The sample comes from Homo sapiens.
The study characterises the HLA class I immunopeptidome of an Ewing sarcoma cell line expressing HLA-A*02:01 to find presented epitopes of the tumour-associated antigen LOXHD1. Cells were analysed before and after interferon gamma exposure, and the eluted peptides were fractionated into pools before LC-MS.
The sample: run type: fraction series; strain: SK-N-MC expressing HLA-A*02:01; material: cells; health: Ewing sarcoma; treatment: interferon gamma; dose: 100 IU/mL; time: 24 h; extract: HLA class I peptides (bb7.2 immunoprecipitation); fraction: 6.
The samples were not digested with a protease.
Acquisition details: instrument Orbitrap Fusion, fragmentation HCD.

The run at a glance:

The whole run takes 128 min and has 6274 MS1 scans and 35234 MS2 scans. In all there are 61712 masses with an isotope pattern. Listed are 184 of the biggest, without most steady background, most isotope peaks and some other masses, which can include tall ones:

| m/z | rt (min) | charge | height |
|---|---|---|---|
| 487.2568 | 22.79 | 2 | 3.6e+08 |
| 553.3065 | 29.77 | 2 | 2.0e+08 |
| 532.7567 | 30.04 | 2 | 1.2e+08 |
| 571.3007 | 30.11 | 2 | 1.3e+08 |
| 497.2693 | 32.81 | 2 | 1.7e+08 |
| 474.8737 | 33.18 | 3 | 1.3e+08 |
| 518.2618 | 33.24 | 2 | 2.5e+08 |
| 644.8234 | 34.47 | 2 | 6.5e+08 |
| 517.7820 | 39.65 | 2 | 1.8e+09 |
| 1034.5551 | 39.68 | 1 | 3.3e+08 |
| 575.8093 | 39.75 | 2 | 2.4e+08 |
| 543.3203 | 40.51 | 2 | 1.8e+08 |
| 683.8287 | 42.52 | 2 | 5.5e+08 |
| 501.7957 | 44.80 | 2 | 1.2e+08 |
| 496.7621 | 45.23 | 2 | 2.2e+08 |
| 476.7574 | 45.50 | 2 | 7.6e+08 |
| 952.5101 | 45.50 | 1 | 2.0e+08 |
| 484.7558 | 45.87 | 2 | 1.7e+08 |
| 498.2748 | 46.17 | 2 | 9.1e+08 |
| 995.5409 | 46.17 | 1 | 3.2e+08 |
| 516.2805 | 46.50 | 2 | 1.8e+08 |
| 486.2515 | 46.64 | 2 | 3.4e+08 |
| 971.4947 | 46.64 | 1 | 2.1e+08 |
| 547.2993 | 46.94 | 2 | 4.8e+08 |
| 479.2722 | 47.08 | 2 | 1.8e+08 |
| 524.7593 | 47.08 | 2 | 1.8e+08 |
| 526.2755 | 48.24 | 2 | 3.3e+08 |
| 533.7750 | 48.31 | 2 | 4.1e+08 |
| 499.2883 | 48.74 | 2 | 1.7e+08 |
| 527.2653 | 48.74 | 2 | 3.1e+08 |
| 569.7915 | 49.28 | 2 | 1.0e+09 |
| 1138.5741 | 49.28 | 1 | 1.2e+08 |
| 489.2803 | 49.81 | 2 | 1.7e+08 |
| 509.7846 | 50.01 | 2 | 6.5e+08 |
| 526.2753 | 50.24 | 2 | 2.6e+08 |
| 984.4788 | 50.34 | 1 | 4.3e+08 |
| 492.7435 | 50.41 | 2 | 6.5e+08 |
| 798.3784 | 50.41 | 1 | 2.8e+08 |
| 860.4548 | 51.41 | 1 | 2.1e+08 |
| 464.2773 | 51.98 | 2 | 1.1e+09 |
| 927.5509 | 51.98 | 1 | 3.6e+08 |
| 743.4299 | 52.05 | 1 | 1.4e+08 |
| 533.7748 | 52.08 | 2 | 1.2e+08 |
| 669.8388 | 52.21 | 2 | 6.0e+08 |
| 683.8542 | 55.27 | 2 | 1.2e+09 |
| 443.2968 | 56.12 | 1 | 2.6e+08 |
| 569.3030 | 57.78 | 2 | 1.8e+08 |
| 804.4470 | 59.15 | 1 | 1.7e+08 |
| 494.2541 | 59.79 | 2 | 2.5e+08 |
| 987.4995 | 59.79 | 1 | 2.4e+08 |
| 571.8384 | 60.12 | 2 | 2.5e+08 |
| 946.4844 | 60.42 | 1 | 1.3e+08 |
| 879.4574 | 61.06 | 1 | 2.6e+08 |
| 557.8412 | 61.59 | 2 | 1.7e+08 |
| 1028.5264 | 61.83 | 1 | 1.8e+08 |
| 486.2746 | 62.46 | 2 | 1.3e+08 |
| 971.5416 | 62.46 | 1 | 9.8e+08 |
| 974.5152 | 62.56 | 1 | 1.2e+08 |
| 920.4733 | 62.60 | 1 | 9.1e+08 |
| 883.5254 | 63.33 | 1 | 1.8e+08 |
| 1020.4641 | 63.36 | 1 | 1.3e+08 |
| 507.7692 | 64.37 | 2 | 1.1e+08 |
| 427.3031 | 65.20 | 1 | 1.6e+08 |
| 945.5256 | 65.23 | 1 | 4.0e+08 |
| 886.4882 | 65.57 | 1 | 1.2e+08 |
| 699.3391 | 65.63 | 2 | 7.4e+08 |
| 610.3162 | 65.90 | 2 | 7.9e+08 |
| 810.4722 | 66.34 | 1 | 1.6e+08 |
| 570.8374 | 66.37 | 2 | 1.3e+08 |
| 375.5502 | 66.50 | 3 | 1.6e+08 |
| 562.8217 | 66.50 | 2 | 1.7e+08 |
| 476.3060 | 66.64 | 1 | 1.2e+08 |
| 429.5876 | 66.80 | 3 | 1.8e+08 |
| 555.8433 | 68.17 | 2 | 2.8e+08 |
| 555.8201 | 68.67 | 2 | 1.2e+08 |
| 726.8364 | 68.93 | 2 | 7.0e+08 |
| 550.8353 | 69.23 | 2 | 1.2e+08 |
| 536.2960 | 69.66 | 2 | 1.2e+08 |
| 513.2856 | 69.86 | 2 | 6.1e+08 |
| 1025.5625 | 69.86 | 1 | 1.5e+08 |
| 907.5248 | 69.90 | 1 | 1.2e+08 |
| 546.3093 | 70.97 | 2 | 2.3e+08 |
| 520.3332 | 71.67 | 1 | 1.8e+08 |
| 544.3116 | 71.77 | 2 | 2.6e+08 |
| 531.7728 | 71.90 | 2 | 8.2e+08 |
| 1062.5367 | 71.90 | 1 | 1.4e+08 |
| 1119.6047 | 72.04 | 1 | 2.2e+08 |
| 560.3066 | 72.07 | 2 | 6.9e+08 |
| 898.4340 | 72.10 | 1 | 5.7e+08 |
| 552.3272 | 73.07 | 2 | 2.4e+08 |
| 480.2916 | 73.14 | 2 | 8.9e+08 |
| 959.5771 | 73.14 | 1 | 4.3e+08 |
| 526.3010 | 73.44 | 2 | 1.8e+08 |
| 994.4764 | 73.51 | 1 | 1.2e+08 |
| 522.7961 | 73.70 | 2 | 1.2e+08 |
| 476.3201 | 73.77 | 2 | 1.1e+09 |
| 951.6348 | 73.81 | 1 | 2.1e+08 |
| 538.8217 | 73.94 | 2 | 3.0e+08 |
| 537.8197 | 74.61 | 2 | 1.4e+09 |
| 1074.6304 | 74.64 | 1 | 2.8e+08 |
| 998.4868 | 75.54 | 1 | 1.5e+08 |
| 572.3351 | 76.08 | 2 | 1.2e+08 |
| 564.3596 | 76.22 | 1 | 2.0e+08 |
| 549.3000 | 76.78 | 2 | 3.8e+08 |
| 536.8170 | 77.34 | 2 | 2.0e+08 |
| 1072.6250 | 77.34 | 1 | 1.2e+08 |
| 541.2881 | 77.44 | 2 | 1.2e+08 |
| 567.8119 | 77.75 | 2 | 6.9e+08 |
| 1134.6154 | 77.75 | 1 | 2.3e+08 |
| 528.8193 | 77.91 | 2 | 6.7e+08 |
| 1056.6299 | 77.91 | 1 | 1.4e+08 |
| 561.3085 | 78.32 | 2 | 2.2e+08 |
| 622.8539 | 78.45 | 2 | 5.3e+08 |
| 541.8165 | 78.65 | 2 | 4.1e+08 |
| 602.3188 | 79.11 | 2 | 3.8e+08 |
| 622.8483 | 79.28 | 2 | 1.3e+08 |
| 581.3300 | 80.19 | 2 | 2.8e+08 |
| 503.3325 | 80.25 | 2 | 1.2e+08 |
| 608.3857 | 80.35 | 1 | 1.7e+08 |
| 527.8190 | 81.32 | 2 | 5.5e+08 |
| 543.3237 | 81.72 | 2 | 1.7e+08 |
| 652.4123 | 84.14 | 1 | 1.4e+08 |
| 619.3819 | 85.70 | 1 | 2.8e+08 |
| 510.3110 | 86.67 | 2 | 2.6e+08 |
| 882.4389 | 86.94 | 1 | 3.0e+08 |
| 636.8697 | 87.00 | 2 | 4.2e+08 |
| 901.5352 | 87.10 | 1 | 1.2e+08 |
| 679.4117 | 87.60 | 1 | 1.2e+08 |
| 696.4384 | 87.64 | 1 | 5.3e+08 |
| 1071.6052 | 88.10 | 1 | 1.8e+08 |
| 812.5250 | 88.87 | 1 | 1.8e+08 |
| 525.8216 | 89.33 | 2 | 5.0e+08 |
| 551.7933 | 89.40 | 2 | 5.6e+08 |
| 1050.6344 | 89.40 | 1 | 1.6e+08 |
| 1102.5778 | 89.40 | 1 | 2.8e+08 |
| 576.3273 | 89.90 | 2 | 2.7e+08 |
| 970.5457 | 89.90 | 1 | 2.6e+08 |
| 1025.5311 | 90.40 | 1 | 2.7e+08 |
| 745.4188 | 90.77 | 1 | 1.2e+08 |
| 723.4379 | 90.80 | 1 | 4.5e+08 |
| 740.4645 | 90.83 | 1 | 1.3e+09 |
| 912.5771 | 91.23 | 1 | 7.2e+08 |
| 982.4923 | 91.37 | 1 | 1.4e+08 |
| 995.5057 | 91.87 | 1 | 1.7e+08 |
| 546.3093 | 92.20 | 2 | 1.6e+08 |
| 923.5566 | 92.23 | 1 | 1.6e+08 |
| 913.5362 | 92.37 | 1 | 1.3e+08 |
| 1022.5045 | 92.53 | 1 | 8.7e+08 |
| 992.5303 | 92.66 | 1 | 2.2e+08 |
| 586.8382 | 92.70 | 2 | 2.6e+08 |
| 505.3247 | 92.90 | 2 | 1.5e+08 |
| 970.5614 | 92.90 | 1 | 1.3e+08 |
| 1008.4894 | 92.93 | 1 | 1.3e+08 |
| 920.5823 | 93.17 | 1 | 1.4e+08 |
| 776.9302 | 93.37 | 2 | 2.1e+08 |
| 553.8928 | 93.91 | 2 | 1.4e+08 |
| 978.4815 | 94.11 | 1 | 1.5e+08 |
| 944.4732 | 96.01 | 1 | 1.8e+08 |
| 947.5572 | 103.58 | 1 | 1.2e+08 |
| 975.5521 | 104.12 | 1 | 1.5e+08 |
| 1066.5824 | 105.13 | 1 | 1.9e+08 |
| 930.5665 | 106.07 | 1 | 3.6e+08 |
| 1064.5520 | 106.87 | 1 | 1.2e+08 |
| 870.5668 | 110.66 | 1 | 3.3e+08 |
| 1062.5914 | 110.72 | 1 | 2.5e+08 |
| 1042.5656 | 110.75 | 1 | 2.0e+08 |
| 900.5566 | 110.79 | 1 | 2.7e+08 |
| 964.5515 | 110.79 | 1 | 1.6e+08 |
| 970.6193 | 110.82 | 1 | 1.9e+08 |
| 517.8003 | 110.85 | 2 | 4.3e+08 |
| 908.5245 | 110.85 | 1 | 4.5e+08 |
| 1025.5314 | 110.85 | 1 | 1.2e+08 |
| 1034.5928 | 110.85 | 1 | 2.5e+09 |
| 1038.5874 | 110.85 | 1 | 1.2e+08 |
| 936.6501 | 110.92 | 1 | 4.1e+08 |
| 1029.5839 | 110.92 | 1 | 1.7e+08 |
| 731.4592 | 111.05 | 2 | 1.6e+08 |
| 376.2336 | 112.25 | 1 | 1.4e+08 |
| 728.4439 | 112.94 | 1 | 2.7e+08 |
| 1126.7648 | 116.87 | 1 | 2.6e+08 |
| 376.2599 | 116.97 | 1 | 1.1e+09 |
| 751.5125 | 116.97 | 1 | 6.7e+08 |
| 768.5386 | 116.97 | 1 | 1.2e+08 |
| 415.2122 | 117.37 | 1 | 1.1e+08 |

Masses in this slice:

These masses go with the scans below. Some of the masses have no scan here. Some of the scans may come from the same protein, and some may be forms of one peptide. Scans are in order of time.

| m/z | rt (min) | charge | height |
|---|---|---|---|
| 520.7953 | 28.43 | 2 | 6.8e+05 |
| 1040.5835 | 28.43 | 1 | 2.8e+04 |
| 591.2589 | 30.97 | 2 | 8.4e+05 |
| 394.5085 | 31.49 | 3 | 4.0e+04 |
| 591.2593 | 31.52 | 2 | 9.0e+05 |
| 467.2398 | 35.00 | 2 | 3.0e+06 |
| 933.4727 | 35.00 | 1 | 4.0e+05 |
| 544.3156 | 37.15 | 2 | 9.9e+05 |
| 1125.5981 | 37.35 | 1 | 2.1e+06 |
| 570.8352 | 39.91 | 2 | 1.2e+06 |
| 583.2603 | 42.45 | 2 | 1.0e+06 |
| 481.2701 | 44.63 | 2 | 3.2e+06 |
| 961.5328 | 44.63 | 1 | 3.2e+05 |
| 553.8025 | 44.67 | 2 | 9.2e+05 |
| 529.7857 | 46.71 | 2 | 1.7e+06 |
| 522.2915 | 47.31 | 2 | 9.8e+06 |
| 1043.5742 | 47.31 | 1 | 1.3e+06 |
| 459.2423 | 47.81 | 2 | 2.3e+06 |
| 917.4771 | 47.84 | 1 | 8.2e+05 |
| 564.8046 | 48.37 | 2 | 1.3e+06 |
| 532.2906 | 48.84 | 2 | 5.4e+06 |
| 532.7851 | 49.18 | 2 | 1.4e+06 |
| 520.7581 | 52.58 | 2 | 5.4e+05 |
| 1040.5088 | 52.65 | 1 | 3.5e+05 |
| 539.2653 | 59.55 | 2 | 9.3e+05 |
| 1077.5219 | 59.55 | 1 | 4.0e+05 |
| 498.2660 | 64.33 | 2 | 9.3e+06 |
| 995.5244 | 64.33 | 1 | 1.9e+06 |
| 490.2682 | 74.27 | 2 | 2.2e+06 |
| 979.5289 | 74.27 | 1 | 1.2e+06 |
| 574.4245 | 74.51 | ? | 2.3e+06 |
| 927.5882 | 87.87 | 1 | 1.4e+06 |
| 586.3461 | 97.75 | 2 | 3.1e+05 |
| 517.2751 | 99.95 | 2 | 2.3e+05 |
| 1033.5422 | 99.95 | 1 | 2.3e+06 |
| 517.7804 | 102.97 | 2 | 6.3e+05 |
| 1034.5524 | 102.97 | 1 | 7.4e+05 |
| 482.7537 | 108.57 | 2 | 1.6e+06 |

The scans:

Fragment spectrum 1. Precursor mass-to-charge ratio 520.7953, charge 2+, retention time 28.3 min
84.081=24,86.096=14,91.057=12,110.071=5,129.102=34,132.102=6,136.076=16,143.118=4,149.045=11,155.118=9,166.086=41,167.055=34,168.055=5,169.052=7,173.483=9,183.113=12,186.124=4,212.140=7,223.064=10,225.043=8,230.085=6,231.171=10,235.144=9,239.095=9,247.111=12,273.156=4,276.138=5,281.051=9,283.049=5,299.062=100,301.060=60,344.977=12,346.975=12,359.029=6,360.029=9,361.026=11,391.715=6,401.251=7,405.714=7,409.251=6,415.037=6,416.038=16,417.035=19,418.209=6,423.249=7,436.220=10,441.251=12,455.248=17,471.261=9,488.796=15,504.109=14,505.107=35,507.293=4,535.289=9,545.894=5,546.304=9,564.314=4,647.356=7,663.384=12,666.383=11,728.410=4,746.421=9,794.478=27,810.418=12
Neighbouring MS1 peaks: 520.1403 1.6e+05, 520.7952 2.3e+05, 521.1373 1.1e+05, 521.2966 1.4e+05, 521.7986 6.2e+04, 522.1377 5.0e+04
Fragment ions: y_1 (132.10) | y_2 (231.17) | y_6 (666.38) | y_7 (794.48) | y_8 2+ (471.26) | b_2 (247.11) | b_6 (647.36) | b_7 (810.42) | b_7 2+ (405.71) | b_8 2+ (455.25) | b_2-CH4SO (183.11) | b_7-CH4SO (746.42) | p-CH4SO 2+ (488.80) | immonium K-NH3 (84.08) | immonium L/I (86.10) | immonium Y (136.08)
Candidates, best first:
- VM[Oxidation]KSGKYVL	very high, 99%
Protein: Large ribosomal subunit protein eL30 (RPL30, P62888)

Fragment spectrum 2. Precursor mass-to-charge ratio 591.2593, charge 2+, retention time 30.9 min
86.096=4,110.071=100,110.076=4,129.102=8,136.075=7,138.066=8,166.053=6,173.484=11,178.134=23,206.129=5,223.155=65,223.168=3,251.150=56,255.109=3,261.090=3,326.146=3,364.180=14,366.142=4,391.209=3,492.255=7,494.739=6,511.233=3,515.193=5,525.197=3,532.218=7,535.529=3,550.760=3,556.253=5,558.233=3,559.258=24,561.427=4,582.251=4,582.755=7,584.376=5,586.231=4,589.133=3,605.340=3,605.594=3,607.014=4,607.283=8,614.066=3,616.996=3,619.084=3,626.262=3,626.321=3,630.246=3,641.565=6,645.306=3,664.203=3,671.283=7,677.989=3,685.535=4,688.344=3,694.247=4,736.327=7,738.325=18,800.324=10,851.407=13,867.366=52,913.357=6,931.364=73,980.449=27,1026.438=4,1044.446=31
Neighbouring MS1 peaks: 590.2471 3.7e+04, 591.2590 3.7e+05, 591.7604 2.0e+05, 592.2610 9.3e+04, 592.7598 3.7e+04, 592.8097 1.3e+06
Fragment ions: y_1 (166.05) | y_4 (556.25) | y_5 (671.28) | y_6 (800.32) | y_7 (931.36) | y_8 (1044.45) | b_2 (251.15) | b_4 (511.23) | b_5 (626.26) | y_4-CH4SO (492.26) | y_5-CH4SO (607.28) | y_6-CH4SO (736.33) | y_7-CH4SO (867.37) | y_7-H2O (913.36) | y_8-CH4SO (980.45) | y_8-H2O (1026.44) | b_3-H2O (364.18) | a_2 (223.16) | p-CH4SO 2+ (559.26) | p-H2O 2+ (582.25) | int. ME (261.09) | int. RAY (391.21) | int. MEDR (532.22) | immonium L/I (86.10) | immonium H (110.07) | immonium Y (136.08)
Candidates, best first:
- HLMEDRAYM[Oxidation]	very high, 99%
Protein: Tuberin (TSC2, P49815)

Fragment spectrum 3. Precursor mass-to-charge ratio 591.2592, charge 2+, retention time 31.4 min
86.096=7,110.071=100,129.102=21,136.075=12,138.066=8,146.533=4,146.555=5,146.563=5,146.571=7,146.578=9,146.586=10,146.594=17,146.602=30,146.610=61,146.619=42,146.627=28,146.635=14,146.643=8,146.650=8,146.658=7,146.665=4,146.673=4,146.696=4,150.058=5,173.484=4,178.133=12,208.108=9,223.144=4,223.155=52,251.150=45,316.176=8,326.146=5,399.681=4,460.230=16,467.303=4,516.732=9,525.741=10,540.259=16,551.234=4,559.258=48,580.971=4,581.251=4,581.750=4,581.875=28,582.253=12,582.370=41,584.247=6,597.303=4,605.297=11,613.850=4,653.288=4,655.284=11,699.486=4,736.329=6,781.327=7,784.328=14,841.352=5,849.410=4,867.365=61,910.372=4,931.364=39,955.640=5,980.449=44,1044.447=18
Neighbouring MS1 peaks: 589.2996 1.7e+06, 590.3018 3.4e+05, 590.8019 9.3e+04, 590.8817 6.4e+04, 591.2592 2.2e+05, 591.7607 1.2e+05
Same precursor as scan 2. A modification may sit on another residue here, which would move the fragments between the two sites. Shared peaks include that scan's b_2, y_7 and y_8.
Fragment ions: y_1 (150.06) | y_4 (540.26) | y_5 (655.28) | y_6 (784.33) | y_7 (931.36) | y_8 (1044.45) | b_2 (251.15) | b_6 2+ (399.68) | b_8 2+ (516.73) | y_7-CH4SO (867.37) | y_8-CH4SO (980.45) | b_6-NH3 (781.33) | a_2 (223.16) | p-CH4SO 2+ (559.26) | p-H2O 2+ (582.25) | immonium L/I (86.10) | immonium H (110.07) | immonium Y (136.08)
Candidates, best first:
- HLM[Oxidation]EDRAYM	very high, 99%
Protein: Tuberin (TSC2, P49815)

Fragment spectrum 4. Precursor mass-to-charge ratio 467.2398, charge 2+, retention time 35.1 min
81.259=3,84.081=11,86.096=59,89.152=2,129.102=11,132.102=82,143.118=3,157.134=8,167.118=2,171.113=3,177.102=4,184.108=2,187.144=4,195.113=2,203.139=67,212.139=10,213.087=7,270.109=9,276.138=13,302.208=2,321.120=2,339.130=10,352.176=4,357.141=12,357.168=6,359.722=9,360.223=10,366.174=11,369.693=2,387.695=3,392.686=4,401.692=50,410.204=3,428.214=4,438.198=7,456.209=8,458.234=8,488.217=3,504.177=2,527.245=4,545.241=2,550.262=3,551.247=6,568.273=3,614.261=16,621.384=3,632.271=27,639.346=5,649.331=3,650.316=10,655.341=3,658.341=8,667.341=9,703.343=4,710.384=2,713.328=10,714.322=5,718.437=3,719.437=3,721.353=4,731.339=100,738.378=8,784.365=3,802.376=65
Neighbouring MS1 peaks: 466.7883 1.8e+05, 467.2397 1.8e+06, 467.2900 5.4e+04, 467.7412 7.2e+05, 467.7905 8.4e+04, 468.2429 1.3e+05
Fragment ions: y_1 (132.10) | y_2 (203.14) | y_3 (302.21) | y_7 (658.34) | b_2 (276.14) | b_4 (488.22) | b_5 (545.24) | b_6 (632.27) | b_7 (731.34) | b_7 2+ (366.17) | b_8 (802.38) | b_8 2+ (401.69) | b_2-CH4SO (212.14) | b_6-CH4SO (568.27) | b_6-H2O (614.26) | b_7-CH4SO (667.34) | b_7-H2O (713.33) | b_7-H2O 2+ (357.17) | b_8-CH4SO (738.38) | b_8-H2O (784.37) | b_8-H2O 2+ (392.69) | a_7 (703.34) | p-H2O 2+ (458.23) | int. VA-CO (143.12) | int. VA (171.11) | int. PD (213.09) | int. PDG (270.11) | int. PDGS (357.14) | int. PDGSV (456.21) | int. PDGSVA (527.25) | immonium K-NH3 (84.08) | immonium L/I (86.10)
Candidates, best first:
- KM[Oxidation]PDGSVAL	very high, 99%
Protein: tRNA wybutosine-synthesizing protein 2 homolog (TRMT12, Q53H54)

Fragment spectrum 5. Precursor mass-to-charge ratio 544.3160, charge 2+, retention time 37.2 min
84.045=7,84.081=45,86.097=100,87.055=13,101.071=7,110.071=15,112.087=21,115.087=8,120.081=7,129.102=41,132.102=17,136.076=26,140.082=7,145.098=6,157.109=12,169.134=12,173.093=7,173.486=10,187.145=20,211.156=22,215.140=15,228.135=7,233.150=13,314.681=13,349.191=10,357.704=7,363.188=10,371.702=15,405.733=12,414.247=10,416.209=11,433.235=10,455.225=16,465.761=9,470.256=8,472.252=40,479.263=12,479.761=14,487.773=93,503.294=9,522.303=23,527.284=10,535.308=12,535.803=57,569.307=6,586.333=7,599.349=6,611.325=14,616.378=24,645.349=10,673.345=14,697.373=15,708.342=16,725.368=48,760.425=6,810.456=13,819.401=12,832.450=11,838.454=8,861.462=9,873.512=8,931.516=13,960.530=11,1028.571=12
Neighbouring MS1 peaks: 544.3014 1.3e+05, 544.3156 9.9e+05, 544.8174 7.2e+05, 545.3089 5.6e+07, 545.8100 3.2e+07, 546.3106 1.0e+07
Fragment ions: y_1 (132.10) | y_2 (233.15) | y_5 (616.38) | y_7 (832.45) | y_8 (931.52) | b_4 (472.25) | b_5 2+ (314.68) | b_6 2+ (371.70) | y_2-H2O (215.14) | y_5-NH3 (599.35) | b_4-NH3 (455.23) | b_5-NH3 (611.33) | b_6-NH3 (725.37) | b_6-NH3 2+ (363.19) | b_7-NH3 (838.45) | b_8-NH3 2+ (470.26) | p-H2O 2+ (535.31) | p-NH3 2+ (535.80) | immonium L/I (86.10) | immonium N (87.06) | immonium R-NH3 (112.09)
Candidates, best first:
- RVTDRNITL	very high, 99%
Protein: 2-oxoglutarate dehydrogenase complex component E1 (OGDH, Q02218)

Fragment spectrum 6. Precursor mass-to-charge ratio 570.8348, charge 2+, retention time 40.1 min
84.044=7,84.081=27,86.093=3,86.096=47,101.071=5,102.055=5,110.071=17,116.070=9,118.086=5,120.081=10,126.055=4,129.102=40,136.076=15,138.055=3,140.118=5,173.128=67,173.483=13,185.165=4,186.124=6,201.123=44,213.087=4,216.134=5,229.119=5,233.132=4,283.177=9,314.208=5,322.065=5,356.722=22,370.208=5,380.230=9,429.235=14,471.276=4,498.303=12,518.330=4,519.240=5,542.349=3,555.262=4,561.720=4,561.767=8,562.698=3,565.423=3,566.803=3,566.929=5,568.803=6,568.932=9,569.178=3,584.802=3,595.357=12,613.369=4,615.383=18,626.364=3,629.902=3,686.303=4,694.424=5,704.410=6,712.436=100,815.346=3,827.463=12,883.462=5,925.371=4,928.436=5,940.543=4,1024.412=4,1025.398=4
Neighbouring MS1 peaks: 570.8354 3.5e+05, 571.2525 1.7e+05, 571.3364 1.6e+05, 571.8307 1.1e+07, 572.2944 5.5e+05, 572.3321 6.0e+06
Fragment ions: y_1 (118.09) | y_5 (518.33) | y_6 (615.38) | y_7 (712.44) | y_7 2+ (356.72) | y_8 (827.46) | y_9 (940.54) | b_2 (201.12) | b_3 (314.21) | b_4 (429.24) | y_7-H2O (694.42) | a_2 (173.13) | int. GK (186.12) | int. DP (213.09) | int. KS (216.13) | int. LD (229.12) | int. PGK (283.18) | int. PGKS (370.21) | int. PPGK (380.23) | int. PGKSK (498.30) | int. PPGKSK (595.36) | immonium K-NH3 (84.08) | immonium L/I (86.10)
Candidates, best first:
- SLLDPPGKSKV	high, 95%
Protein: Erbin (ERBIN, Q96RT1)

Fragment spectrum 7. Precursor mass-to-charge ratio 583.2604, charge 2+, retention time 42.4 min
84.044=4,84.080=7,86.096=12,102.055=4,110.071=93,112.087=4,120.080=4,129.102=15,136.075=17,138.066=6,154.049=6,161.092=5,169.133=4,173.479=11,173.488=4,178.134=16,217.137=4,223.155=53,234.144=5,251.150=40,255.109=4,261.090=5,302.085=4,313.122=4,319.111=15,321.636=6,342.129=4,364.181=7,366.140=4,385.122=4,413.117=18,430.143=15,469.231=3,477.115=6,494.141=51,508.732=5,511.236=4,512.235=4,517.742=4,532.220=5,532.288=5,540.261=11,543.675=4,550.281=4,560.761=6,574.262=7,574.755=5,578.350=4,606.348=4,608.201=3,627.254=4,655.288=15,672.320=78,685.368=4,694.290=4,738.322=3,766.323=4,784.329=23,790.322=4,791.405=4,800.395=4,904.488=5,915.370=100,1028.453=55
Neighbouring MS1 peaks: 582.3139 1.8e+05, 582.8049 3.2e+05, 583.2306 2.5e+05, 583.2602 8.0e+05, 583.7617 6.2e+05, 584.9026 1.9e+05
Compared with scan 3, the neutral mass is about 16.00 Da lighter. The peaks in common include scan 3's b_2, y_4, y_5 and y_6. Moved by the same mass, divided by the ion's charge: that scan's b_8 2+ to 508.73, y_7 to 915.37, y_8 to 1028.45.
Fragment ions: y_2 (313.12) | y_4 (540.26) | y_5 (655.29) | y_6 (784.33) | y_7 (915.37) | y_8 (1028.45) | b_2 (251.15) | b_4 (511.24) | b_8 2+ (508.73) | y_6-H2O (766.32) | b_3-H2O (364.18) | a_2 (223.16) | int. ME (261.09) | int. MEDR (532.22) | immonium E-H2O (84.04) | immonium L/I (86.10) | immonium E (102.06) | immonium H (110.07) | immonium R-NH3 (112.09) | immonium Y (136.08)
Candidates, best first:
- HLMEDRAYM	very high, 99%
Protein: Tuberin (TSC2, P49815)

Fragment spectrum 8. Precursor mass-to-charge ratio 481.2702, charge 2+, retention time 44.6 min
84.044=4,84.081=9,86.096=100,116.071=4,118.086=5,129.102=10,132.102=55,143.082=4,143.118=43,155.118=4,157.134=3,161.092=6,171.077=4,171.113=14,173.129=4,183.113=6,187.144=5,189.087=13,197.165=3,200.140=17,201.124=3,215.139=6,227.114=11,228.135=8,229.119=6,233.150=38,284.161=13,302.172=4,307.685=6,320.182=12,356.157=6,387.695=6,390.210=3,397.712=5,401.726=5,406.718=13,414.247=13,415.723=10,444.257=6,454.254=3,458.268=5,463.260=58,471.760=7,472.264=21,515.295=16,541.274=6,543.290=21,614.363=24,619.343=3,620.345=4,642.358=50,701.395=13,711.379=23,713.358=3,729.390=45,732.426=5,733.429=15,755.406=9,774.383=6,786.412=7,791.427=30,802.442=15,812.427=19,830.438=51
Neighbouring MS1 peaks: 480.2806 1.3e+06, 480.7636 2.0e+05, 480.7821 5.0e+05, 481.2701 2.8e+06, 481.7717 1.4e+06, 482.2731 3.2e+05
Fragment ions: y_1 (132.10) | y_2 (233.15) | y_3 (320.18) | y_7 (791.43) | b_2 (171.11) | b_4 (414.25) | b_5 (543.29) | b_6 (642.36) | b_7 (729.39) | b_8 (830.44) | b_8 2+ (415.72) | y_2-H2O (215.14) | y_3-H2O (302.17) | b_7-H2O (711.38) | b_8-H2O (812.43) | b_8-H2O 2+ (406.72) | a_2 (143.12) | a_5 (515.30) | a_6 (614.36) | a_7 (701.40) | a_8 (802.44) | p-H2O 2+ (472.26) | int. ST-CO (161.09) | int. ST-H2O (171.08) | int. LS-CO (173.13) | int. LS-H2O (183.11) | int. ST (189.09) | int. LS (201.12) | int. EV (229.12) | immonium E-H2O (84.04) | immonium L/I (86.10)
Candidates, best first:
- GLSREVSTL	very high, 99%
Protein: Myosin-10 (MYH10, P35580)

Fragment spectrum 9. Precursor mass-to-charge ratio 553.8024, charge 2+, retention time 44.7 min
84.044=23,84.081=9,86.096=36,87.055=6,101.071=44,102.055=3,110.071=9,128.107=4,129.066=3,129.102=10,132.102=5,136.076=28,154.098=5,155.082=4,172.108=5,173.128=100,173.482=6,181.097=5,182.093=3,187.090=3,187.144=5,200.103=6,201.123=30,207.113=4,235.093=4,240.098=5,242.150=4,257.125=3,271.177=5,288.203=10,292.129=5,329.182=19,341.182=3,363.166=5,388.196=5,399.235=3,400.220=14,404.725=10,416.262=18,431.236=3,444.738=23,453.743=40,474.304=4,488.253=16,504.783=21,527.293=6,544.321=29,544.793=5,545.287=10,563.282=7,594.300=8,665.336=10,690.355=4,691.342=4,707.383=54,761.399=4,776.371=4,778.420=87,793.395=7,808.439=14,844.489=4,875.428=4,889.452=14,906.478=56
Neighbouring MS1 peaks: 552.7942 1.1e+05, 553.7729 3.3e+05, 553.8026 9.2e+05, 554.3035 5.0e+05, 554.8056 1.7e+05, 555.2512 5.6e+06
Fragment ions: y_1 (132.10) | y_2 (288.20) | y_3 (416.26) | y_4 (544.32) | y_5 (707.38) | y_6 (778.42) | y_7 (906.48) | y_7 2+ (453.74) | b_2 (201.12) | b_3 (329.18) | b_4 (400.22) | b_5 (563.28) | b_6 (691.34) | b_8 2+ (488.25) | y_2-NH3 (271.18) | y_3-NH3 (399.24) | y_4-NH3 (527.29) | y_5-NH3 (690.36) | y_6-NH3 (761.40) | y_7-NH3 (889.45) | a_2 (173.13) | p-H2O 2+ (544.79) | p-NH3 2+ (545.29) | int. QA-CO (172.11) | int. QA (200.10) | int. LQ (242.15) | int. QQ (257.13) | int. YQ (292.13) | int. QAY (363.17) | immonium Q-NH3 (84.04) | immonium L/I (86.10) | immonium Q (101.07) | immonium Y (136.08)
Candidates, best first:
- SLQAYQQRL	very high, 99%
Protein: Histone acetyltransferase p300 (EP300, Q09472)

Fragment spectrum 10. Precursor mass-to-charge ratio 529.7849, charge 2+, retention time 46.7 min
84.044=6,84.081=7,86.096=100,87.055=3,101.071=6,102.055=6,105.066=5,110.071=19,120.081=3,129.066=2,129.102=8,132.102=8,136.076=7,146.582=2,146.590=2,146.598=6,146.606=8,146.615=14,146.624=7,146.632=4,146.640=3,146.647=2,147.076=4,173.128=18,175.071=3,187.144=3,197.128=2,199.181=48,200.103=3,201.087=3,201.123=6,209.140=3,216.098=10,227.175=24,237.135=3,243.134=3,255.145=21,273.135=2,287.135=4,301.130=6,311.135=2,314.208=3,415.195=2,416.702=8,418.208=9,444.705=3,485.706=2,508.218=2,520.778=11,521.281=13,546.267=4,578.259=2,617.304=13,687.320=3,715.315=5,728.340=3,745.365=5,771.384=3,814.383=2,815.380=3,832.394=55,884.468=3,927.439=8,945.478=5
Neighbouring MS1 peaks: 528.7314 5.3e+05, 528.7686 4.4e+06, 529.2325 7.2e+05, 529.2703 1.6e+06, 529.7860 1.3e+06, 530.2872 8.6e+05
Fragment ions: y_2 (255.15) | y_3 (418.21) | y_4 (546.27) | y_5 (617.30) | y_6 (745.37) | y_7 (832.39) | y_7 2+ (416.70) | y_8 (945.48) | b_2 (227.18) | b_3 (314.21) | y_2-H2O (237.14) | y_6-NH3 (728.34) | y_7-H2O (814.38) | a_2 (199.18) | p-H2O 2+ (520.78) | int. LS-CO (173.13) | int. QA (200.10) | int. LS (201.12) | int. SQ (216.10) | int. YH-CO (273.14) | int. SQA (287.14) | int. YH (301.13) | int. SQAQ (415.20) | immonium Q-NH3 (84.04) | immonium L/I (86.10) | immonium Q (101.07) | immonium H (110.07) | immonium Y (136.08) | p-H2O 2+ isotope (521.28)
Candidates, best first:
- LLSQAQYHV	very high, 99%
Protein: RNA polymerase-associated protein CTR9 homolog (CTR9, Q6PD62)

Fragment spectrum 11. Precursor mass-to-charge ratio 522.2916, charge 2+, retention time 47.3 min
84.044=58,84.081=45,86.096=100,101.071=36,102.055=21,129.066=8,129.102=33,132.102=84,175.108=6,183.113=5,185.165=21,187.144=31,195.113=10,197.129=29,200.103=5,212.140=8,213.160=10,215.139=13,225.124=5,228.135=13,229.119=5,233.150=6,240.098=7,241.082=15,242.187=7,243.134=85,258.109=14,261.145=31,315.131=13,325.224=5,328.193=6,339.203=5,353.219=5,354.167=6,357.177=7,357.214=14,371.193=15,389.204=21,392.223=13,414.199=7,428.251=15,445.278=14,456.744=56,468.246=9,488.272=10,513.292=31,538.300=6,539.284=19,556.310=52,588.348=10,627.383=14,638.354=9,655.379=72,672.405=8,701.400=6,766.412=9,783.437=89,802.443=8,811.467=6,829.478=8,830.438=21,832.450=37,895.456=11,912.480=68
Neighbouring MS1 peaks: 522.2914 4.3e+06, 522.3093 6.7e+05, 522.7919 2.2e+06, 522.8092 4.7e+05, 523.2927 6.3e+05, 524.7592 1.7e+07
Fragment ions: y_1 (132.10) | y_2 (261.15) | y_3 (389.20) | y_4 (488.27) | b_2 (242.19) | b_3 (357.21) | b_4 (428.25) | b_5 (556.31) | b_6 (655.38) | b_6 2+ (328.19) | b_7 (783.44) | b_7 2+ (392.22) | b_8 (912.48) | b_8 2+ (456.74) | y_2-H2O (243.13) | y_3-H2O (371.19) | b_3-H2O (339.20) | b_5-H2O (538.30) | b_5-NH3 (539.28) | b_6-NH3 (638.35) | b_7-NH3 (766.41) | b_8-NH3 (895.46) | a_6 (627.38) | p-H2O 2+ (513.29) | int. AQ (200.10) | int. QV (228.14) | int. LD (229.12) | int. QE-H2O (240.10) | int. QE (258.11) | int. DAQ (315.13) | int. VQE (357.18) | int. DAQV (414.20) | immonium E-H2O (84.04) | immonium K-NH3 (84.08) | immonium L/I (86.10) | immonium Q (101.07) | immonium E (102.06)
Candidates, best first:
- KLDAQVQEL	very high, 99%
Protein: Myosin-10 (MYH10, P35580)

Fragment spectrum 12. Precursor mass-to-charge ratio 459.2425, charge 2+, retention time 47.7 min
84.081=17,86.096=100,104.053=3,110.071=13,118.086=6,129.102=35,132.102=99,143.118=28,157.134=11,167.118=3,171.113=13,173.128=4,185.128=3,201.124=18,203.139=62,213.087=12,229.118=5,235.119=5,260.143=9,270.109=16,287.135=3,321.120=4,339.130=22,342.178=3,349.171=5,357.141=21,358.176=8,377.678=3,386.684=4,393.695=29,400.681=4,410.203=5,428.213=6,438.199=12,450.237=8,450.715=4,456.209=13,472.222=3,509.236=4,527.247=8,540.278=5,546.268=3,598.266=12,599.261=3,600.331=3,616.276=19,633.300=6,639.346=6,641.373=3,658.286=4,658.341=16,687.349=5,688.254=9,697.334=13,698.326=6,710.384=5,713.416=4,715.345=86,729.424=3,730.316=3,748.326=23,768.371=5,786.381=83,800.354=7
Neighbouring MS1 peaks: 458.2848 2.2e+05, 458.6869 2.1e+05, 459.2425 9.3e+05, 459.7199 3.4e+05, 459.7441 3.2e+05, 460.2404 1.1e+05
Compared with scan 4, this peptide measures about 15.99 Da lighter. Recurring here: that scan's y_1, y_2 and y_7. Moved by the same mass, divided by the ion's charge: scan 4's b_2 to 260.14, b_4 to 472.22, b_6 to 616.28, b_7 to 715.35, b_7 2+ to 358.18.
Fragment ions: y_1 (132.10) | y_2 (203.14) | y_7 (658.34) | b_2 (260.14) | b_4 (472.22) | b_6 (616.28) | b_7 (715.35) | b_7 2+ (358.18) | b_8 (786.38) | b_8 2+ (393.70) | y_2-H2O (185.13) | b_6-H2O (598.27) | b_7-H2O (697.33) | b_7-H2O 2+ (349.17) | b_8-H2O (768.37) | a_7 (687.35) | p-H2O 2+ (450.24) | int. PD (213.09) | int. PDG (270.11) | int. PDGS (357.14) | int. PDGSV (456.21) | int. PDGSVA (527.25) | immonium K-NH3 (84.08) | immonium L/I (86.10) | immonium M (104.05)
Candidates, best first:
- KMPDGSVAL	very high, 99%
Protein: tRNA wybutosine-synthesizing protein 2 homolog (TRMT12, Q53H54)
Likely co-fragmented peptide: GLDSGFHSV [z=2] - y_1 (118.09) | b_2 (171.11) | y_3 (342.18) | y_5 (546.27) | y_6 (633.30) | y_7 (748.33)

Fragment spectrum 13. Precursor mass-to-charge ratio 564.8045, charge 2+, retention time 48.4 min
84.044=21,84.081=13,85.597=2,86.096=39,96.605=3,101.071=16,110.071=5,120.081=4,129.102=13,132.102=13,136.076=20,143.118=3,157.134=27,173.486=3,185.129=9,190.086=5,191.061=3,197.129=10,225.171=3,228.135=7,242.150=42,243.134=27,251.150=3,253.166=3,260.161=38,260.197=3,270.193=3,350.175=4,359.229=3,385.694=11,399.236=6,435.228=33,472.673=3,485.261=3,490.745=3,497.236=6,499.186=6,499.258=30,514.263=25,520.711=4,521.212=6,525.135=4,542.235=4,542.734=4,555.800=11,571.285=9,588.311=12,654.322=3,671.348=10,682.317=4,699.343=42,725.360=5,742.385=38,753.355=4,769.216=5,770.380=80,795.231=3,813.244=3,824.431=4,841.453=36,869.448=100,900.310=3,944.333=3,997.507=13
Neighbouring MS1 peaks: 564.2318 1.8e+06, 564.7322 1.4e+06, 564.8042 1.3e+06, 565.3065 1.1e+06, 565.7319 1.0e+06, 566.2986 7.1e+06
Fragment ions: y_1 (132.10) | y_2 (260.16) | y_3 (359.23) | b_2 (270.19) | b_3 (399.24) | b_4 (514.26) | b_5 (571.29) | b_6 (699.34) | b_6 2+ (350.18) | b_7 (770.38) | b_7 2+ (385.69) | b_8 (869.45) | b_8 2+ (435.23) | b_9 (997.51) | b_9 2+ (499.26) | y_2-H2O (242.15) | y_2-NH3 (243.13) | b_2-NH3 (253.17) | b_4-NH3 (497.24) | b_6-NH3 (682.32) | b_7-NH3 (753.36) | b_9-NH3 2+ (490.75) | a_6 (671.35) | a_7 (742.39) | a_8 (841.45) | p-H2O 2+ (555.80) | int. VQ (228.14) | immonium E-H2O (84.04) | immonium L/I (86.10) | immonium Q (101.07)
Candidates, best first:
- RLEDGQAVQL	very high, 99%
Protein: Zinc finger protein 143 (ZNF143, P52747)

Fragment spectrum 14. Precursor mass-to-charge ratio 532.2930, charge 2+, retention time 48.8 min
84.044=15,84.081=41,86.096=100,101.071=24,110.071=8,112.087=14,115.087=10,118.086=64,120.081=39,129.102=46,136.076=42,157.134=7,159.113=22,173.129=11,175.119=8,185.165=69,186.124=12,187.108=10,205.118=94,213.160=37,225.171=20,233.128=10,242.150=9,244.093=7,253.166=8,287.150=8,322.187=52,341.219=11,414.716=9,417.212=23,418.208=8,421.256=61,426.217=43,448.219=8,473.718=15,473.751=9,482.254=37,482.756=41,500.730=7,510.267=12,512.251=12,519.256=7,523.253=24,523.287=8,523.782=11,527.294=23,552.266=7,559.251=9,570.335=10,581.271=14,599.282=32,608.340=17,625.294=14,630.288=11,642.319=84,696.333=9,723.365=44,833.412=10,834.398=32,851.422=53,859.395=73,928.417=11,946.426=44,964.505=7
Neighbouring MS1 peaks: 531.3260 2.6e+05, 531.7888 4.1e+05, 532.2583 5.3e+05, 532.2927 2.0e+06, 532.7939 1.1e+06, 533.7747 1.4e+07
Fragment ions: y_1 (118.09) | y_2 (205.12) | y_6 (608.34) | y_7 (723.37) | y_8 (851.42) | y_8 2+ (426.22) | y_9 (964.51) | y_9 2+ (482.76) | b_2 (213.16) | b_3 (341.22) | b_9 2+ (473.75) | y_2-H2O (187.11) | y_8-H2O (833.41) | y_8-NH3 (834.40) | y_8-H2O 2+ (417.21) | a_2 (185.17) | p-H2O 2+ (523.29) | p-NH3 2+ (523.78) | int. LQ (242.15) | int. QD (244.09) | int. DGKF (448.22) | immonium Q-NH3 (84.04) | immonium K-NH3 (84.08) | immonium L/I (86.10) | immonium Q (101.07) | immonium F (120.08)
Candidates, best first:
- VLQDGKFASV	very high, 99%
Protein: Protein-associating with the carboxyl-terminal domain of ezrin (SCYL3, Q8IZE3)
Likely co-fragmented peptide: KGYYSPYSV [z=2] - b_2 (186.12) | b_4 (512.25) | y_5 (552.27) | b_5 (599.28) | b_6 (696.33) | b_7 (859.40) | b_8 (946.43)

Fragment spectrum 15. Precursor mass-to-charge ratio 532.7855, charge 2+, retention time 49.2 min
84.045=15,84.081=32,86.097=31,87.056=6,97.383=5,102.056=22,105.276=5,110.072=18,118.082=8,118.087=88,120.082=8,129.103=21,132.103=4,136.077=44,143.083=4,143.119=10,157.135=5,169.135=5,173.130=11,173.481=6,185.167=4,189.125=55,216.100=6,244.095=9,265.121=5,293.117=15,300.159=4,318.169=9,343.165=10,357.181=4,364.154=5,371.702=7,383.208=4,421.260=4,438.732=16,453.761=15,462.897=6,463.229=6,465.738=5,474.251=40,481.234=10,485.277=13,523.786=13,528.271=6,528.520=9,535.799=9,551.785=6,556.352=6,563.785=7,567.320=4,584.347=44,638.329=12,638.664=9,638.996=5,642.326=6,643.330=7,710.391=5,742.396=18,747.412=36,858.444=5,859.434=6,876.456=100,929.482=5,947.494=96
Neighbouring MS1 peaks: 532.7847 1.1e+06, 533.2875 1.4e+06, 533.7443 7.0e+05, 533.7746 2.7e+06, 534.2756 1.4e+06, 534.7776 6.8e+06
Fragment ions: y_1 (118.09) | y_2 (189.13) | y_3 (318.17) | y_4 (481.23) | b_4 (485.28) | b_5 (584.35) | b_6 (747.41) | b_7 (876.46) | b_7 2+ (438.73) | b_8 (947.49) | b_8 2+ (474.25) | y_3-H2O (300.16) | y_4-H2O (463.23) | b_5-NH3 (567.32) | b_7-H2O (858.44) | b_7-NH3 (859.43) | b_8-H2O (929.48) | b_8-NH3 2+ (465.74) | a_5 (556.35) | p-H2O 2+ (523.79) | int. NE-CO (216.10) | int. NE (244.10) | int. YE-CO (265.12) | int. YE (293.12) | int. NEV (343.17) | int. LNE (357.18) | int. YEA (364.15) | immonium E-H2O (84.05) | immonium K-NH3 (84.08) | immonium L/I (86.10) | immonium N (87.06) | immonium E (102.06) | immonium Y (136.08)
Candidates, best first:
- KLNEVYEAV	very high, 99%
Protein: Protein polybromo-1 (PBRM1, Q86U86)

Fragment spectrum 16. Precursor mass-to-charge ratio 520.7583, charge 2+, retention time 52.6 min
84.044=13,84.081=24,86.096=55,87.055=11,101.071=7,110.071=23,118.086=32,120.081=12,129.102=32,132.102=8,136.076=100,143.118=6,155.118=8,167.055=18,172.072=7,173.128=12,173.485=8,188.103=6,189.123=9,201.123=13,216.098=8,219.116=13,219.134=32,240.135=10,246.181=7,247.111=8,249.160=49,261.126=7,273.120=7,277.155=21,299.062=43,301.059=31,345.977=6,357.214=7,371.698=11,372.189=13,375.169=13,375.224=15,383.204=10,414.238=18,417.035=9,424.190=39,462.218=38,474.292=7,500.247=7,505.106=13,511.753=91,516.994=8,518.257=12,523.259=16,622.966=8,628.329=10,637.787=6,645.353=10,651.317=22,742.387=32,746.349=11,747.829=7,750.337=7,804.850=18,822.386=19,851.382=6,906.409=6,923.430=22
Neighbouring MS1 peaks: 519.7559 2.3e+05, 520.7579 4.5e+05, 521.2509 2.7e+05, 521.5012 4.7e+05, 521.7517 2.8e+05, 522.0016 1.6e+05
Fragment ions: y_1 (118.09) | y_2 (219.13) | y_5 (518.26) | b_2 (277.16) | b_3 (424.19) | b_4 (523.26) | b_5 (651.32) | b_7 (822.39) | b_8 (923.43) | y_2-H2O (201.12) | y_4-H2O (372.19) | y_5-H2O (500.25) | y_7-H2O (746.35) | b_8-NH3 (906.41) | a_2 (249.16) | p-H2O 2+ (511.75) | int. GN (172.07) | int. NT-CO (188.10) | int. NT (216.10) | int. M[Oxidation]V-CO (219.12) | int. M[Oxidation]V (247.11) | int. IM[Oxidation] (261.13) | int. GNT (273.12) | int. M[Oxidation]VQ (375.17) | immonium Q-NH3 (84.04) | immonium L/I (86.10) | immonium N (87.06) | immonium Q (101.07) | immonium Y (136.08)
Candidates, best first:
- YIM[Oxidation]VQGNTV	very high, 99%
Protein: KRR1 small subunit processome component homolog (KRR1, Q13601)

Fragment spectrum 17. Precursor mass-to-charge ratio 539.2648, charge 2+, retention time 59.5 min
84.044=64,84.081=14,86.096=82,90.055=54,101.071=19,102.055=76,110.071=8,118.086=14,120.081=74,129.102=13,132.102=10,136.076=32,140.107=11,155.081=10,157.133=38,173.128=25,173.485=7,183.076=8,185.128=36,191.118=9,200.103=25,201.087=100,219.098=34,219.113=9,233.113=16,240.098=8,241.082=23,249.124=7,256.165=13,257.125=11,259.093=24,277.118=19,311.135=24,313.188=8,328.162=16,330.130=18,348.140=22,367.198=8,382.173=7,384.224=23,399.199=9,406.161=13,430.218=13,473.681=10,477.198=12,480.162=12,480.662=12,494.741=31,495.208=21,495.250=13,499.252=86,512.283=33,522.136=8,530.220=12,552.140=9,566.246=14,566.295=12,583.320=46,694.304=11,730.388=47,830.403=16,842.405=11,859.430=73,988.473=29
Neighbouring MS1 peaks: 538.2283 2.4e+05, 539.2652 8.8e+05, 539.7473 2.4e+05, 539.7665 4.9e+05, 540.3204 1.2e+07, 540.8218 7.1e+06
Fragment ions: y_1 (90.06) | y_2 (219.10) | y_3 (348.14) | y_4 (495.21) | y_5 (566.25) | y_6 (694.30) | b_2 (185.13) | b_3 (256.17) | b_4 (384.22) | b_5 (512.28) | b_6 (583.32) | b_7 (730.39) | b_8 (859.43) | b_9 (988.47) | y_2-H2O (201.09) | y_3-H2O (330.13) | y_4-H2O (477.20) | b_4-NH3 (367.20) | b_6-NH3 (566.30) | b_8-NH3 (842.41) | a_2 (157.13) | int. AF-CO (191.12) | int. AQ (200.10) | int. AF (219.11) | int. EE-H2O (241.08) | int. FE-CO (249.12) | int. QQ (257.13) | int. EE (259.09) | int. FE (277.12) | int. LAQ (313.19) | int. AQQ (328.16) | int. AQQA (399.20) | int. FEE (406.16) | immonium E-H2O (84.04) | immonium L/I (86.10) | immonium Q (101.07) | immonium E (102.06) | immonium F (120.08)
Candidates, best first:
- ALAQQAFEEA	very high, 99%
Protein: Core-binding factor subunit beta (CBFB, Q13951)

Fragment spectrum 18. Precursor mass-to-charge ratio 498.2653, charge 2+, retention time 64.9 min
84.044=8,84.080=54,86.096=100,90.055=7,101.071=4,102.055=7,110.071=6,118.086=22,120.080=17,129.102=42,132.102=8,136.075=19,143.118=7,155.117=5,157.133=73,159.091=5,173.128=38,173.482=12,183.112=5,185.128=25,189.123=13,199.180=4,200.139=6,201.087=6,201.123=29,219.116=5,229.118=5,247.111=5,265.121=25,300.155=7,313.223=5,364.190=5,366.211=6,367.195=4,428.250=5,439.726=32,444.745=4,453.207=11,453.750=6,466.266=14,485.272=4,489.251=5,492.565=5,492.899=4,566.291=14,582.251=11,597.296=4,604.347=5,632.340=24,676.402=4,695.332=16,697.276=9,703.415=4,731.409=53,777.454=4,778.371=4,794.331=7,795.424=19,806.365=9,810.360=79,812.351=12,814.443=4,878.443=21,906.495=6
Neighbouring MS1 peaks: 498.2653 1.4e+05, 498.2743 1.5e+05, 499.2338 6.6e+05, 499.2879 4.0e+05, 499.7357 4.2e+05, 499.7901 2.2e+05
Fragment ions: y_1 (118.09) | y_2 (265.12) | y_3 (364.19) | b_2 (200.14) | b_3 (313.22) | b_4 (428.25) | b_5 (485.27) | b_6 (632.34) | b_7 (731.41) | b_7 2+ (366.21) | b_8 (878.44) | b_8 2+ (439.73) | y_2-CH4SO (201.12) | y_2-H2O (247.11) | b_2-NH3 (183.11) | b_8-CH4SO (814.44) | a_6 (604.35) | a_7 (703.42) | p-CH4SO 2+ (466.27) | int. ALD (300.16) | immonium K-NH3 (84.08) | immonium L/I (86.10) | immonium F (120.08)
Candidates, best first:
- KALDGFVM[Oxidation]V	very high, 99%
Protein: Hypoxia-inducible factor 1-alpha (HIF1A, Q16665)

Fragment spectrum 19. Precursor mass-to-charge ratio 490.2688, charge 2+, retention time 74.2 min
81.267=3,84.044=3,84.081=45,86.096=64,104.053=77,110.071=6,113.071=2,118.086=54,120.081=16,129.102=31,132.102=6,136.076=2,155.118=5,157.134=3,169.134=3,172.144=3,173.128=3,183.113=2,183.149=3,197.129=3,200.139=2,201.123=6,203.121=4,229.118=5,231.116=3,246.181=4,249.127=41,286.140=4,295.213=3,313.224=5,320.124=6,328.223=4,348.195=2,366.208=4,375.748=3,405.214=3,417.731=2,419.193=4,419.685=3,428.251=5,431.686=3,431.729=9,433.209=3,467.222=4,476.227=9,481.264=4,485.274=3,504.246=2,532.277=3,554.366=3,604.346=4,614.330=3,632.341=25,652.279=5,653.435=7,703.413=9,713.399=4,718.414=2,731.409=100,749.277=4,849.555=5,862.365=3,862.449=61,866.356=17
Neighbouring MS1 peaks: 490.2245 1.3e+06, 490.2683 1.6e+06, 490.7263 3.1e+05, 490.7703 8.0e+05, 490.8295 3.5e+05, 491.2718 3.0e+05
Relative to scan 18, the neutral mass is about 15.99 Da lighter. Recurring here: scan 18's b_2, b_3, b_4, b_5, b_6, b_7, b_7 2+ and y_1. Shifted by that mass, divided by the ion's charge: that scan's b_8 to 862.45, b_8 2+ to 431.73, y_2 to 249.13, y_3 to 348.20.
Fragment ions: y_1 (118.09) | y_2 (249.13) | y_3 (348.20) | b_2 (200.14) | b_3 (313.22) | b_4 (428.25) | b_5 (485.27) | b_6 (632.34) | b_7 (731.41) | b_7 2+ (366.21) | b_8 (862.45) | b_8 2+ (431.73) | y_2-H2O (231.12) | b_2-NH3 (183.11) | b_3-H2O (295.21) | b_6-H2O (614.33) | b_7-H2O (713.40) | a_2 (172.14) | a_6 (604.35) | a_7 (703.41) | p-H2O 2+ (481.26) | int. LD-CO (201.12) | int. LD (229.12) | int. LDG (286.14) | int. DGF (320.12) | int. DGFV (419.19) | int. LDGF (433.21) | immonium K-NH3 (84.08) | immonium L/I (86.10) | immonium M (104.05) | immonium F (120.08)
Candidates, best first:
- KALDGFVMV	very high, 99%
Protein: Hypoxia-inducible factor 1-alpha (HIF1A, Q16665)
Likely co-fragmented peptide: KVVNIVPVI [z=2] - y_1 (132.10) | y_3 (328.22) | b_5 (554.37) | b_6 (653.44) | b_8 (849.56)

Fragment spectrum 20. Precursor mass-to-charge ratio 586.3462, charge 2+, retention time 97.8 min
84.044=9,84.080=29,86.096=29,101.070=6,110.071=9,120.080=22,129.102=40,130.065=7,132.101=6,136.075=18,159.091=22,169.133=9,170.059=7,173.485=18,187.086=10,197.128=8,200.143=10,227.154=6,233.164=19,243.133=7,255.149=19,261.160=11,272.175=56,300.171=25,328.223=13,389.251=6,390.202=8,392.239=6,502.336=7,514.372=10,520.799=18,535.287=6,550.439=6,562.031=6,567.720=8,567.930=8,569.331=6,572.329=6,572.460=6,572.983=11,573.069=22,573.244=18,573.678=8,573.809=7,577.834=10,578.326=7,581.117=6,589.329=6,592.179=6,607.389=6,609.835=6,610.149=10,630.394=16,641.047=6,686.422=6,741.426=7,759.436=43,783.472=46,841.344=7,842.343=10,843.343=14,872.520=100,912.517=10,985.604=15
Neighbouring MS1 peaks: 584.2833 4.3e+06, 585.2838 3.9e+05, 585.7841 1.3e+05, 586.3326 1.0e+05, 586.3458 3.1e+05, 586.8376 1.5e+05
Fragment ions: y_1 (132.10) | y_3 (389.25) | y_4 (502.34) | y_5 (630.39) | y_6 (759.44) | y_7 (872.52) | y_8 (985.60) | b_2 (300.17) | b_8 2+ (520.80) | y_6-H2O (741.43) | a_2 (272.18) | p-NH3 2+ (577.83) | immonium E-H2O (84.04) | immonium L/I (86.10) | immonium Q (101.07) | immonium W (159.09)
Candidates, best first:
- WILEQLTRL	very high, 99%
Protein: Protein phosphatase 1 regulatory subunit 14B (PPP1R14B, Q96C90)

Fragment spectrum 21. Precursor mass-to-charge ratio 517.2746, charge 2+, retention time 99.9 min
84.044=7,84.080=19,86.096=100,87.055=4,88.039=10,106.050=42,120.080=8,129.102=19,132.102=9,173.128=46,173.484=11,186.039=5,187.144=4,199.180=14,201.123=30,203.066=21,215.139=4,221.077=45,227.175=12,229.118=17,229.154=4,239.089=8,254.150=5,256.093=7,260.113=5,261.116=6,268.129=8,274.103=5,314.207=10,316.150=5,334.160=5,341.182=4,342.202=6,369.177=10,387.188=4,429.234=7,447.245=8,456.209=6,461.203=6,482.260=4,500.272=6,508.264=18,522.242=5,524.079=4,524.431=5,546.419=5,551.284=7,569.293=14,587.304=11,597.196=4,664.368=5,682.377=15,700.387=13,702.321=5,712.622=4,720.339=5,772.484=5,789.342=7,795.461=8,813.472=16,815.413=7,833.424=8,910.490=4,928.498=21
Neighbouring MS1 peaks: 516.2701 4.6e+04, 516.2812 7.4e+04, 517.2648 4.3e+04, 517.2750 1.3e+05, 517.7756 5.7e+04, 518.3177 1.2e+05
Fragment ions: y_1 (106.05) | y_2 (221.08) | y_3 (334.16) | y_4 (447.25) | y_7 (720.34) | y_8 (833.42) | b_2 (201.12) | b_3 (314.21) | b_4 (429.23) | b_6 (587.30) | b_7 (700.39) | b_8 (813.47) | b_9 (928.50) | y_1-H2O (88.04) | y_2-H2O (203.07) | y_3-H2O (316.15) | y_8-H2O (815.41) | b_6-H2O (569.29) | b_7-H2O (682.38) | b_8-H2O (795.46) | b_9-H2O (910.49) | a_2 (173.13) | p-H2O 2+ (508.26) | int. TL-CO (187.14) | int. LL-CO (199.18) | int. TL (215.14) | int. LL (227.18) | int. LD (229.12) | int. DGT-H2O (256.09) | int. DGT (274.10) | int. LLD (342.20) | int. LDGT (387.19) | immonium L/I (86.10)
Candidates, best first:
- SLLDGTLLDS	very high, 99%
Protein: Peptidyl-prolyl cis-trans isomerase FKBP9 (FKBP9, O95302)

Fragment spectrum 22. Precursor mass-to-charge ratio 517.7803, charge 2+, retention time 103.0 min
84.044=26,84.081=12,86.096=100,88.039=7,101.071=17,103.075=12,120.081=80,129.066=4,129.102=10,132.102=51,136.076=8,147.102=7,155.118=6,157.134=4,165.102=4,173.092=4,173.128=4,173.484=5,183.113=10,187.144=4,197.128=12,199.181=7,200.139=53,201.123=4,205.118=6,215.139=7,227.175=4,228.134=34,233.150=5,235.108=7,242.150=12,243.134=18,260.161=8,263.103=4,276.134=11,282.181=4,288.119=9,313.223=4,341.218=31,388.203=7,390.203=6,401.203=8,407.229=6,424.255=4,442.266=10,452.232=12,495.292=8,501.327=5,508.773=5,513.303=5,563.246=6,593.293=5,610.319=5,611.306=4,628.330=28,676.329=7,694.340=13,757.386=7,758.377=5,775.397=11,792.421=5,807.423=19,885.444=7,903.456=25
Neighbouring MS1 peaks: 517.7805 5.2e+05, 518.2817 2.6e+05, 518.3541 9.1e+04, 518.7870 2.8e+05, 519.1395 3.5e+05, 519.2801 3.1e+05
Fragment ions: y_1 (132.10) | y_2 (260.16) | y_3 (407.23) | y_5 (593.29) | y_6 (694.34) | y_7 (807.42) | b_2 (228.13) | b_3 (341.22) | b_4 (442.27) | b_5 (513.30) | b_6 (628.33) | b_7 (775.40) | b_8 (903.46) | y_2-H2O (242.15) | y_2-NH3 (243.13) | y_3-NH3 (390.20) | y_6-H2O (676.33) | b_4-H2O (424.26) | b_5-H2O (495.29) | b_6-H2O (610.32) | b_6-NH3 (611.31) | b_7-H2O (757.39) | b_7-NH3 (758.38) | b_8-H2O (885.44) | a_2 (200.14) | a_3 (313.22) | p-H2O 2+ (508.77) | int. TA (173.09) | int. LT-CO (187.14) | int. LT-H2O (197.13) | int. LL-CO (199.18) | int. LT (215.14) | int. LL (227.18) | int. DF-CO (235.11) | int. DF (263.10) | int. FQ (276.13) | int. TAD (288.12) | int. LTAD (401.20) | immonium Q-NH3 (84.04) | immonium L/I (86.10) | immonium D (88.04) | immonium Q (101.07) | immonium F (120.08)
Candidates, best first:
- NLLTADFQL	very high, 99%
Protein: Protein polybromo-1 (PBRM1, Q86U86)

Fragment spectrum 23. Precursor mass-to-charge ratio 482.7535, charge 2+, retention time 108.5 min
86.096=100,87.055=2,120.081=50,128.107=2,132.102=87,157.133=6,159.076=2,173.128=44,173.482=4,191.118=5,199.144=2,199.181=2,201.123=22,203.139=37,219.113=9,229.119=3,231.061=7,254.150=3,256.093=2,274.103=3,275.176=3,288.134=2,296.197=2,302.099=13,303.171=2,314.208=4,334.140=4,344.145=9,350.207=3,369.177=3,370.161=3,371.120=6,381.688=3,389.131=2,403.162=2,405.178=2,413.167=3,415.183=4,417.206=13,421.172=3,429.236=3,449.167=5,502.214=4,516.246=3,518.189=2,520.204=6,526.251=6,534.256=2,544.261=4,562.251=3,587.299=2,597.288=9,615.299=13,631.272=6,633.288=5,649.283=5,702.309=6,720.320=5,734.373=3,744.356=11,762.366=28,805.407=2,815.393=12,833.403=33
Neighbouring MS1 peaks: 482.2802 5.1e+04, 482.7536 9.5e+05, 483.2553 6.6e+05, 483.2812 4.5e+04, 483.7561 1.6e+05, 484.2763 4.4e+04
Fragment ions: y_1 (132.10) | y_2 (203.14) | y_3 (350.21) | b_2 (201.12) | b_3 (314.21) | b_4 (429.24) | b_5 (544.26) | b_6 (615.30) | b_7 (762.37) | b_8 (833.40) | y_6-H2O (633.29) | b_3-H2O (296.20) | b_5-H2O (526.25) | b_6-H2O (597.29) | b_7-H2O (744.36) | b_8-H2O (815.39) | a_2 (173.13) | a_6 (587.30) | a_7 (734.37) | a_8 (805.41) | int. AF-CO (191.12) | int. AF (219.11) | int. ID (229.12) | int. DD (231.06) | int. DDA (302.10) | int. DAF (334.14) | int. IDD (344.15) | int. DAFA (405.18) | int. IDDA (415.18) | int. DDAF (449.17) | immonium L/I (86.10) | immonium F (120.08)
Candidates, best first:
- SLIDDAFAL	moderate, 75%
- SLLDDAFAL	very low, 25%
Protein: Glutamyl aminopeptidase (ENPEP, Q07075) (or a close relative)

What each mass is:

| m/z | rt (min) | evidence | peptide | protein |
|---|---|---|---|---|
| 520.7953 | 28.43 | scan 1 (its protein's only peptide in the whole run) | VM[Oxidation]KSGKYVL | RPL30 (rests on one peptide) |
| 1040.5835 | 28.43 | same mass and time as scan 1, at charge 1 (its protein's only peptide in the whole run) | VM[Oxidation]KSGKYVL | RPL30 (rests on one peptide) |
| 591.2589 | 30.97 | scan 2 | HLMEDRAYM[Oxidation] | TSC2 |
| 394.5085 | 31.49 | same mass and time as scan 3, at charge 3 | HLM[Oxidation]EDRAYM | TSC2 |
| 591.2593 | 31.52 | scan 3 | HLM[Oxidation]EDRAYM | TSC2 |
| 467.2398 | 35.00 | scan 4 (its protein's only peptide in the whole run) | KM[Oxidation]PDGSVAL | TRMT12 (rests on one peptide) |
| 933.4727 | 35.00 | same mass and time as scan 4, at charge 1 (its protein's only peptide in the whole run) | KM[Oxidation]PDGSVAL | TRMT12 (rests on one peptide) |
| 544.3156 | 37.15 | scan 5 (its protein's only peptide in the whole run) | RVTDRNITL | OGDH (rests on one peptide) |
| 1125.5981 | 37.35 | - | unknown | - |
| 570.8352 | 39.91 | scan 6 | SLLDPPGKSKV | ERBIN |
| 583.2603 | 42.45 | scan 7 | HLMEDRAYM | TSC2 |
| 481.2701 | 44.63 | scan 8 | GLSREVSTL | MYH10 |
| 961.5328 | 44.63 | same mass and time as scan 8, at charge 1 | GLSREVSTL | MYH10 |
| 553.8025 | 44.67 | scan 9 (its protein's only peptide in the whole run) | SLQAYQQRL | EP300 (rests on one peptide) |
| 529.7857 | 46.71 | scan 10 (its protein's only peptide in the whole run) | LLSQAQYHV | CTR9 (rests on one peptide) |
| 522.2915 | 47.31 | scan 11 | KLDAQVQEL | MYH10 |
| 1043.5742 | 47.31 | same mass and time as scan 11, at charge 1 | KLDAQVQEL | MYH10 |
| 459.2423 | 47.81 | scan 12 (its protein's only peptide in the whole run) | KMPDGSVAL | TRMT12 (rests on one peptide) |
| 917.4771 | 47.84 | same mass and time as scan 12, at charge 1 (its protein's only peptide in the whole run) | KMPDGSVAL | TRMT12 (rests on one peptide) |
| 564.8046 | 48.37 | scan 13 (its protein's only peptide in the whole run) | RLEDGQAVQL | ZNF143 (rests on one peptide) |
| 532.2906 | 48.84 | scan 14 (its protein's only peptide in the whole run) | VLQDGKFASV | SCYL3 (rests on one peptide) |
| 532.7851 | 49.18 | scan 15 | KLNEVYEAV | PBRM1 |
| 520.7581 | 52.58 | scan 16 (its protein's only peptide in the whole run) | YIM[Oxidation]VQGNTV | KRR1 (rests on one peptide) |
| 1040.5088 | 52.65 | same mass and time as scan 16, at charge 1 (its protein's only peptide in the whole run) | YIM[Oxidation]VQGNTV | KRR1 (rests on one peptide) |
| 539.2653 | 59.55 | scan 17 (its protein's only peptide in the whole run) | ALAQQAFEEA | CBFB (rests on one peptide) |
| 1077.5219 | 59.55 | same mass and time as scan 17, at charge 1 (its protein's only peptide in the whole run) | ALAQQAFEEA | CBFB (rests on one peptide) |
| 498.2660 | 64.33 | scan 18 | KALDGFVM[Oxidation]V | HIF1A |
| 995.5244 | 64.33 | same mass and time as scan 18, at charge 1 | KALDGFVM[Oxidation]V | HIF1A |
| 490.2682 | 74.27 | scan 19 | KALDGFVMV | HIF1A |
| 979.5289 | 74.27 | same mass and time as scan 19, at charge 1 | KALDGFVMV | HIF1A |
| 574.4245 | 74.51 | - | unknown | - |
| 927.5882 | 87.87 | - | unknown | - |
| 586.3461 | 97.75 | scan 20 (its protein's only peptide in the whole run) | WILEQLTRL | PPP1R14B (rests on one peptide) |
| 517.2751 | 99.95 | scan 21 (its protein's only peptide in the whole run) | SLLDGTLLDS | FKBP9 (rests on one peptide) |
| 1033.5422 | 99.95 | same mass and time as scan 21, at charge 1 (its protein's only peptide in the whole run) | SLLDGTLLDS | FKBP9 (rests on one peptide) |
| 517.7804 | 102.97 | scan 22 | NLLTADFQL | PBRM1 |
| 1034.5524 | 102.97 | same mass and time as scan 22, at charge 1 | NLLTADFQL | PBRM1 |
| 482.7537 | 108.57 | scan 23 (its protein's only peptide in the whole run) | SLIDDAFAL (I or L uncertain) | ENPEP (or a close relative) (rests on one peptide) |

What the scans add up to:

- Scans 8 and 11: 2 peptides of Myosin-10 (MYH10, P35580). These scans cover residues 1256-1264 and 1916-1924 of its 1976 residues.
- Scans 15 and 22: 2 peptides of Protein polybromo-1 (PBRM1, Q86U86). These scans cover residues 110-118 and 661-669 of its 1689 residues.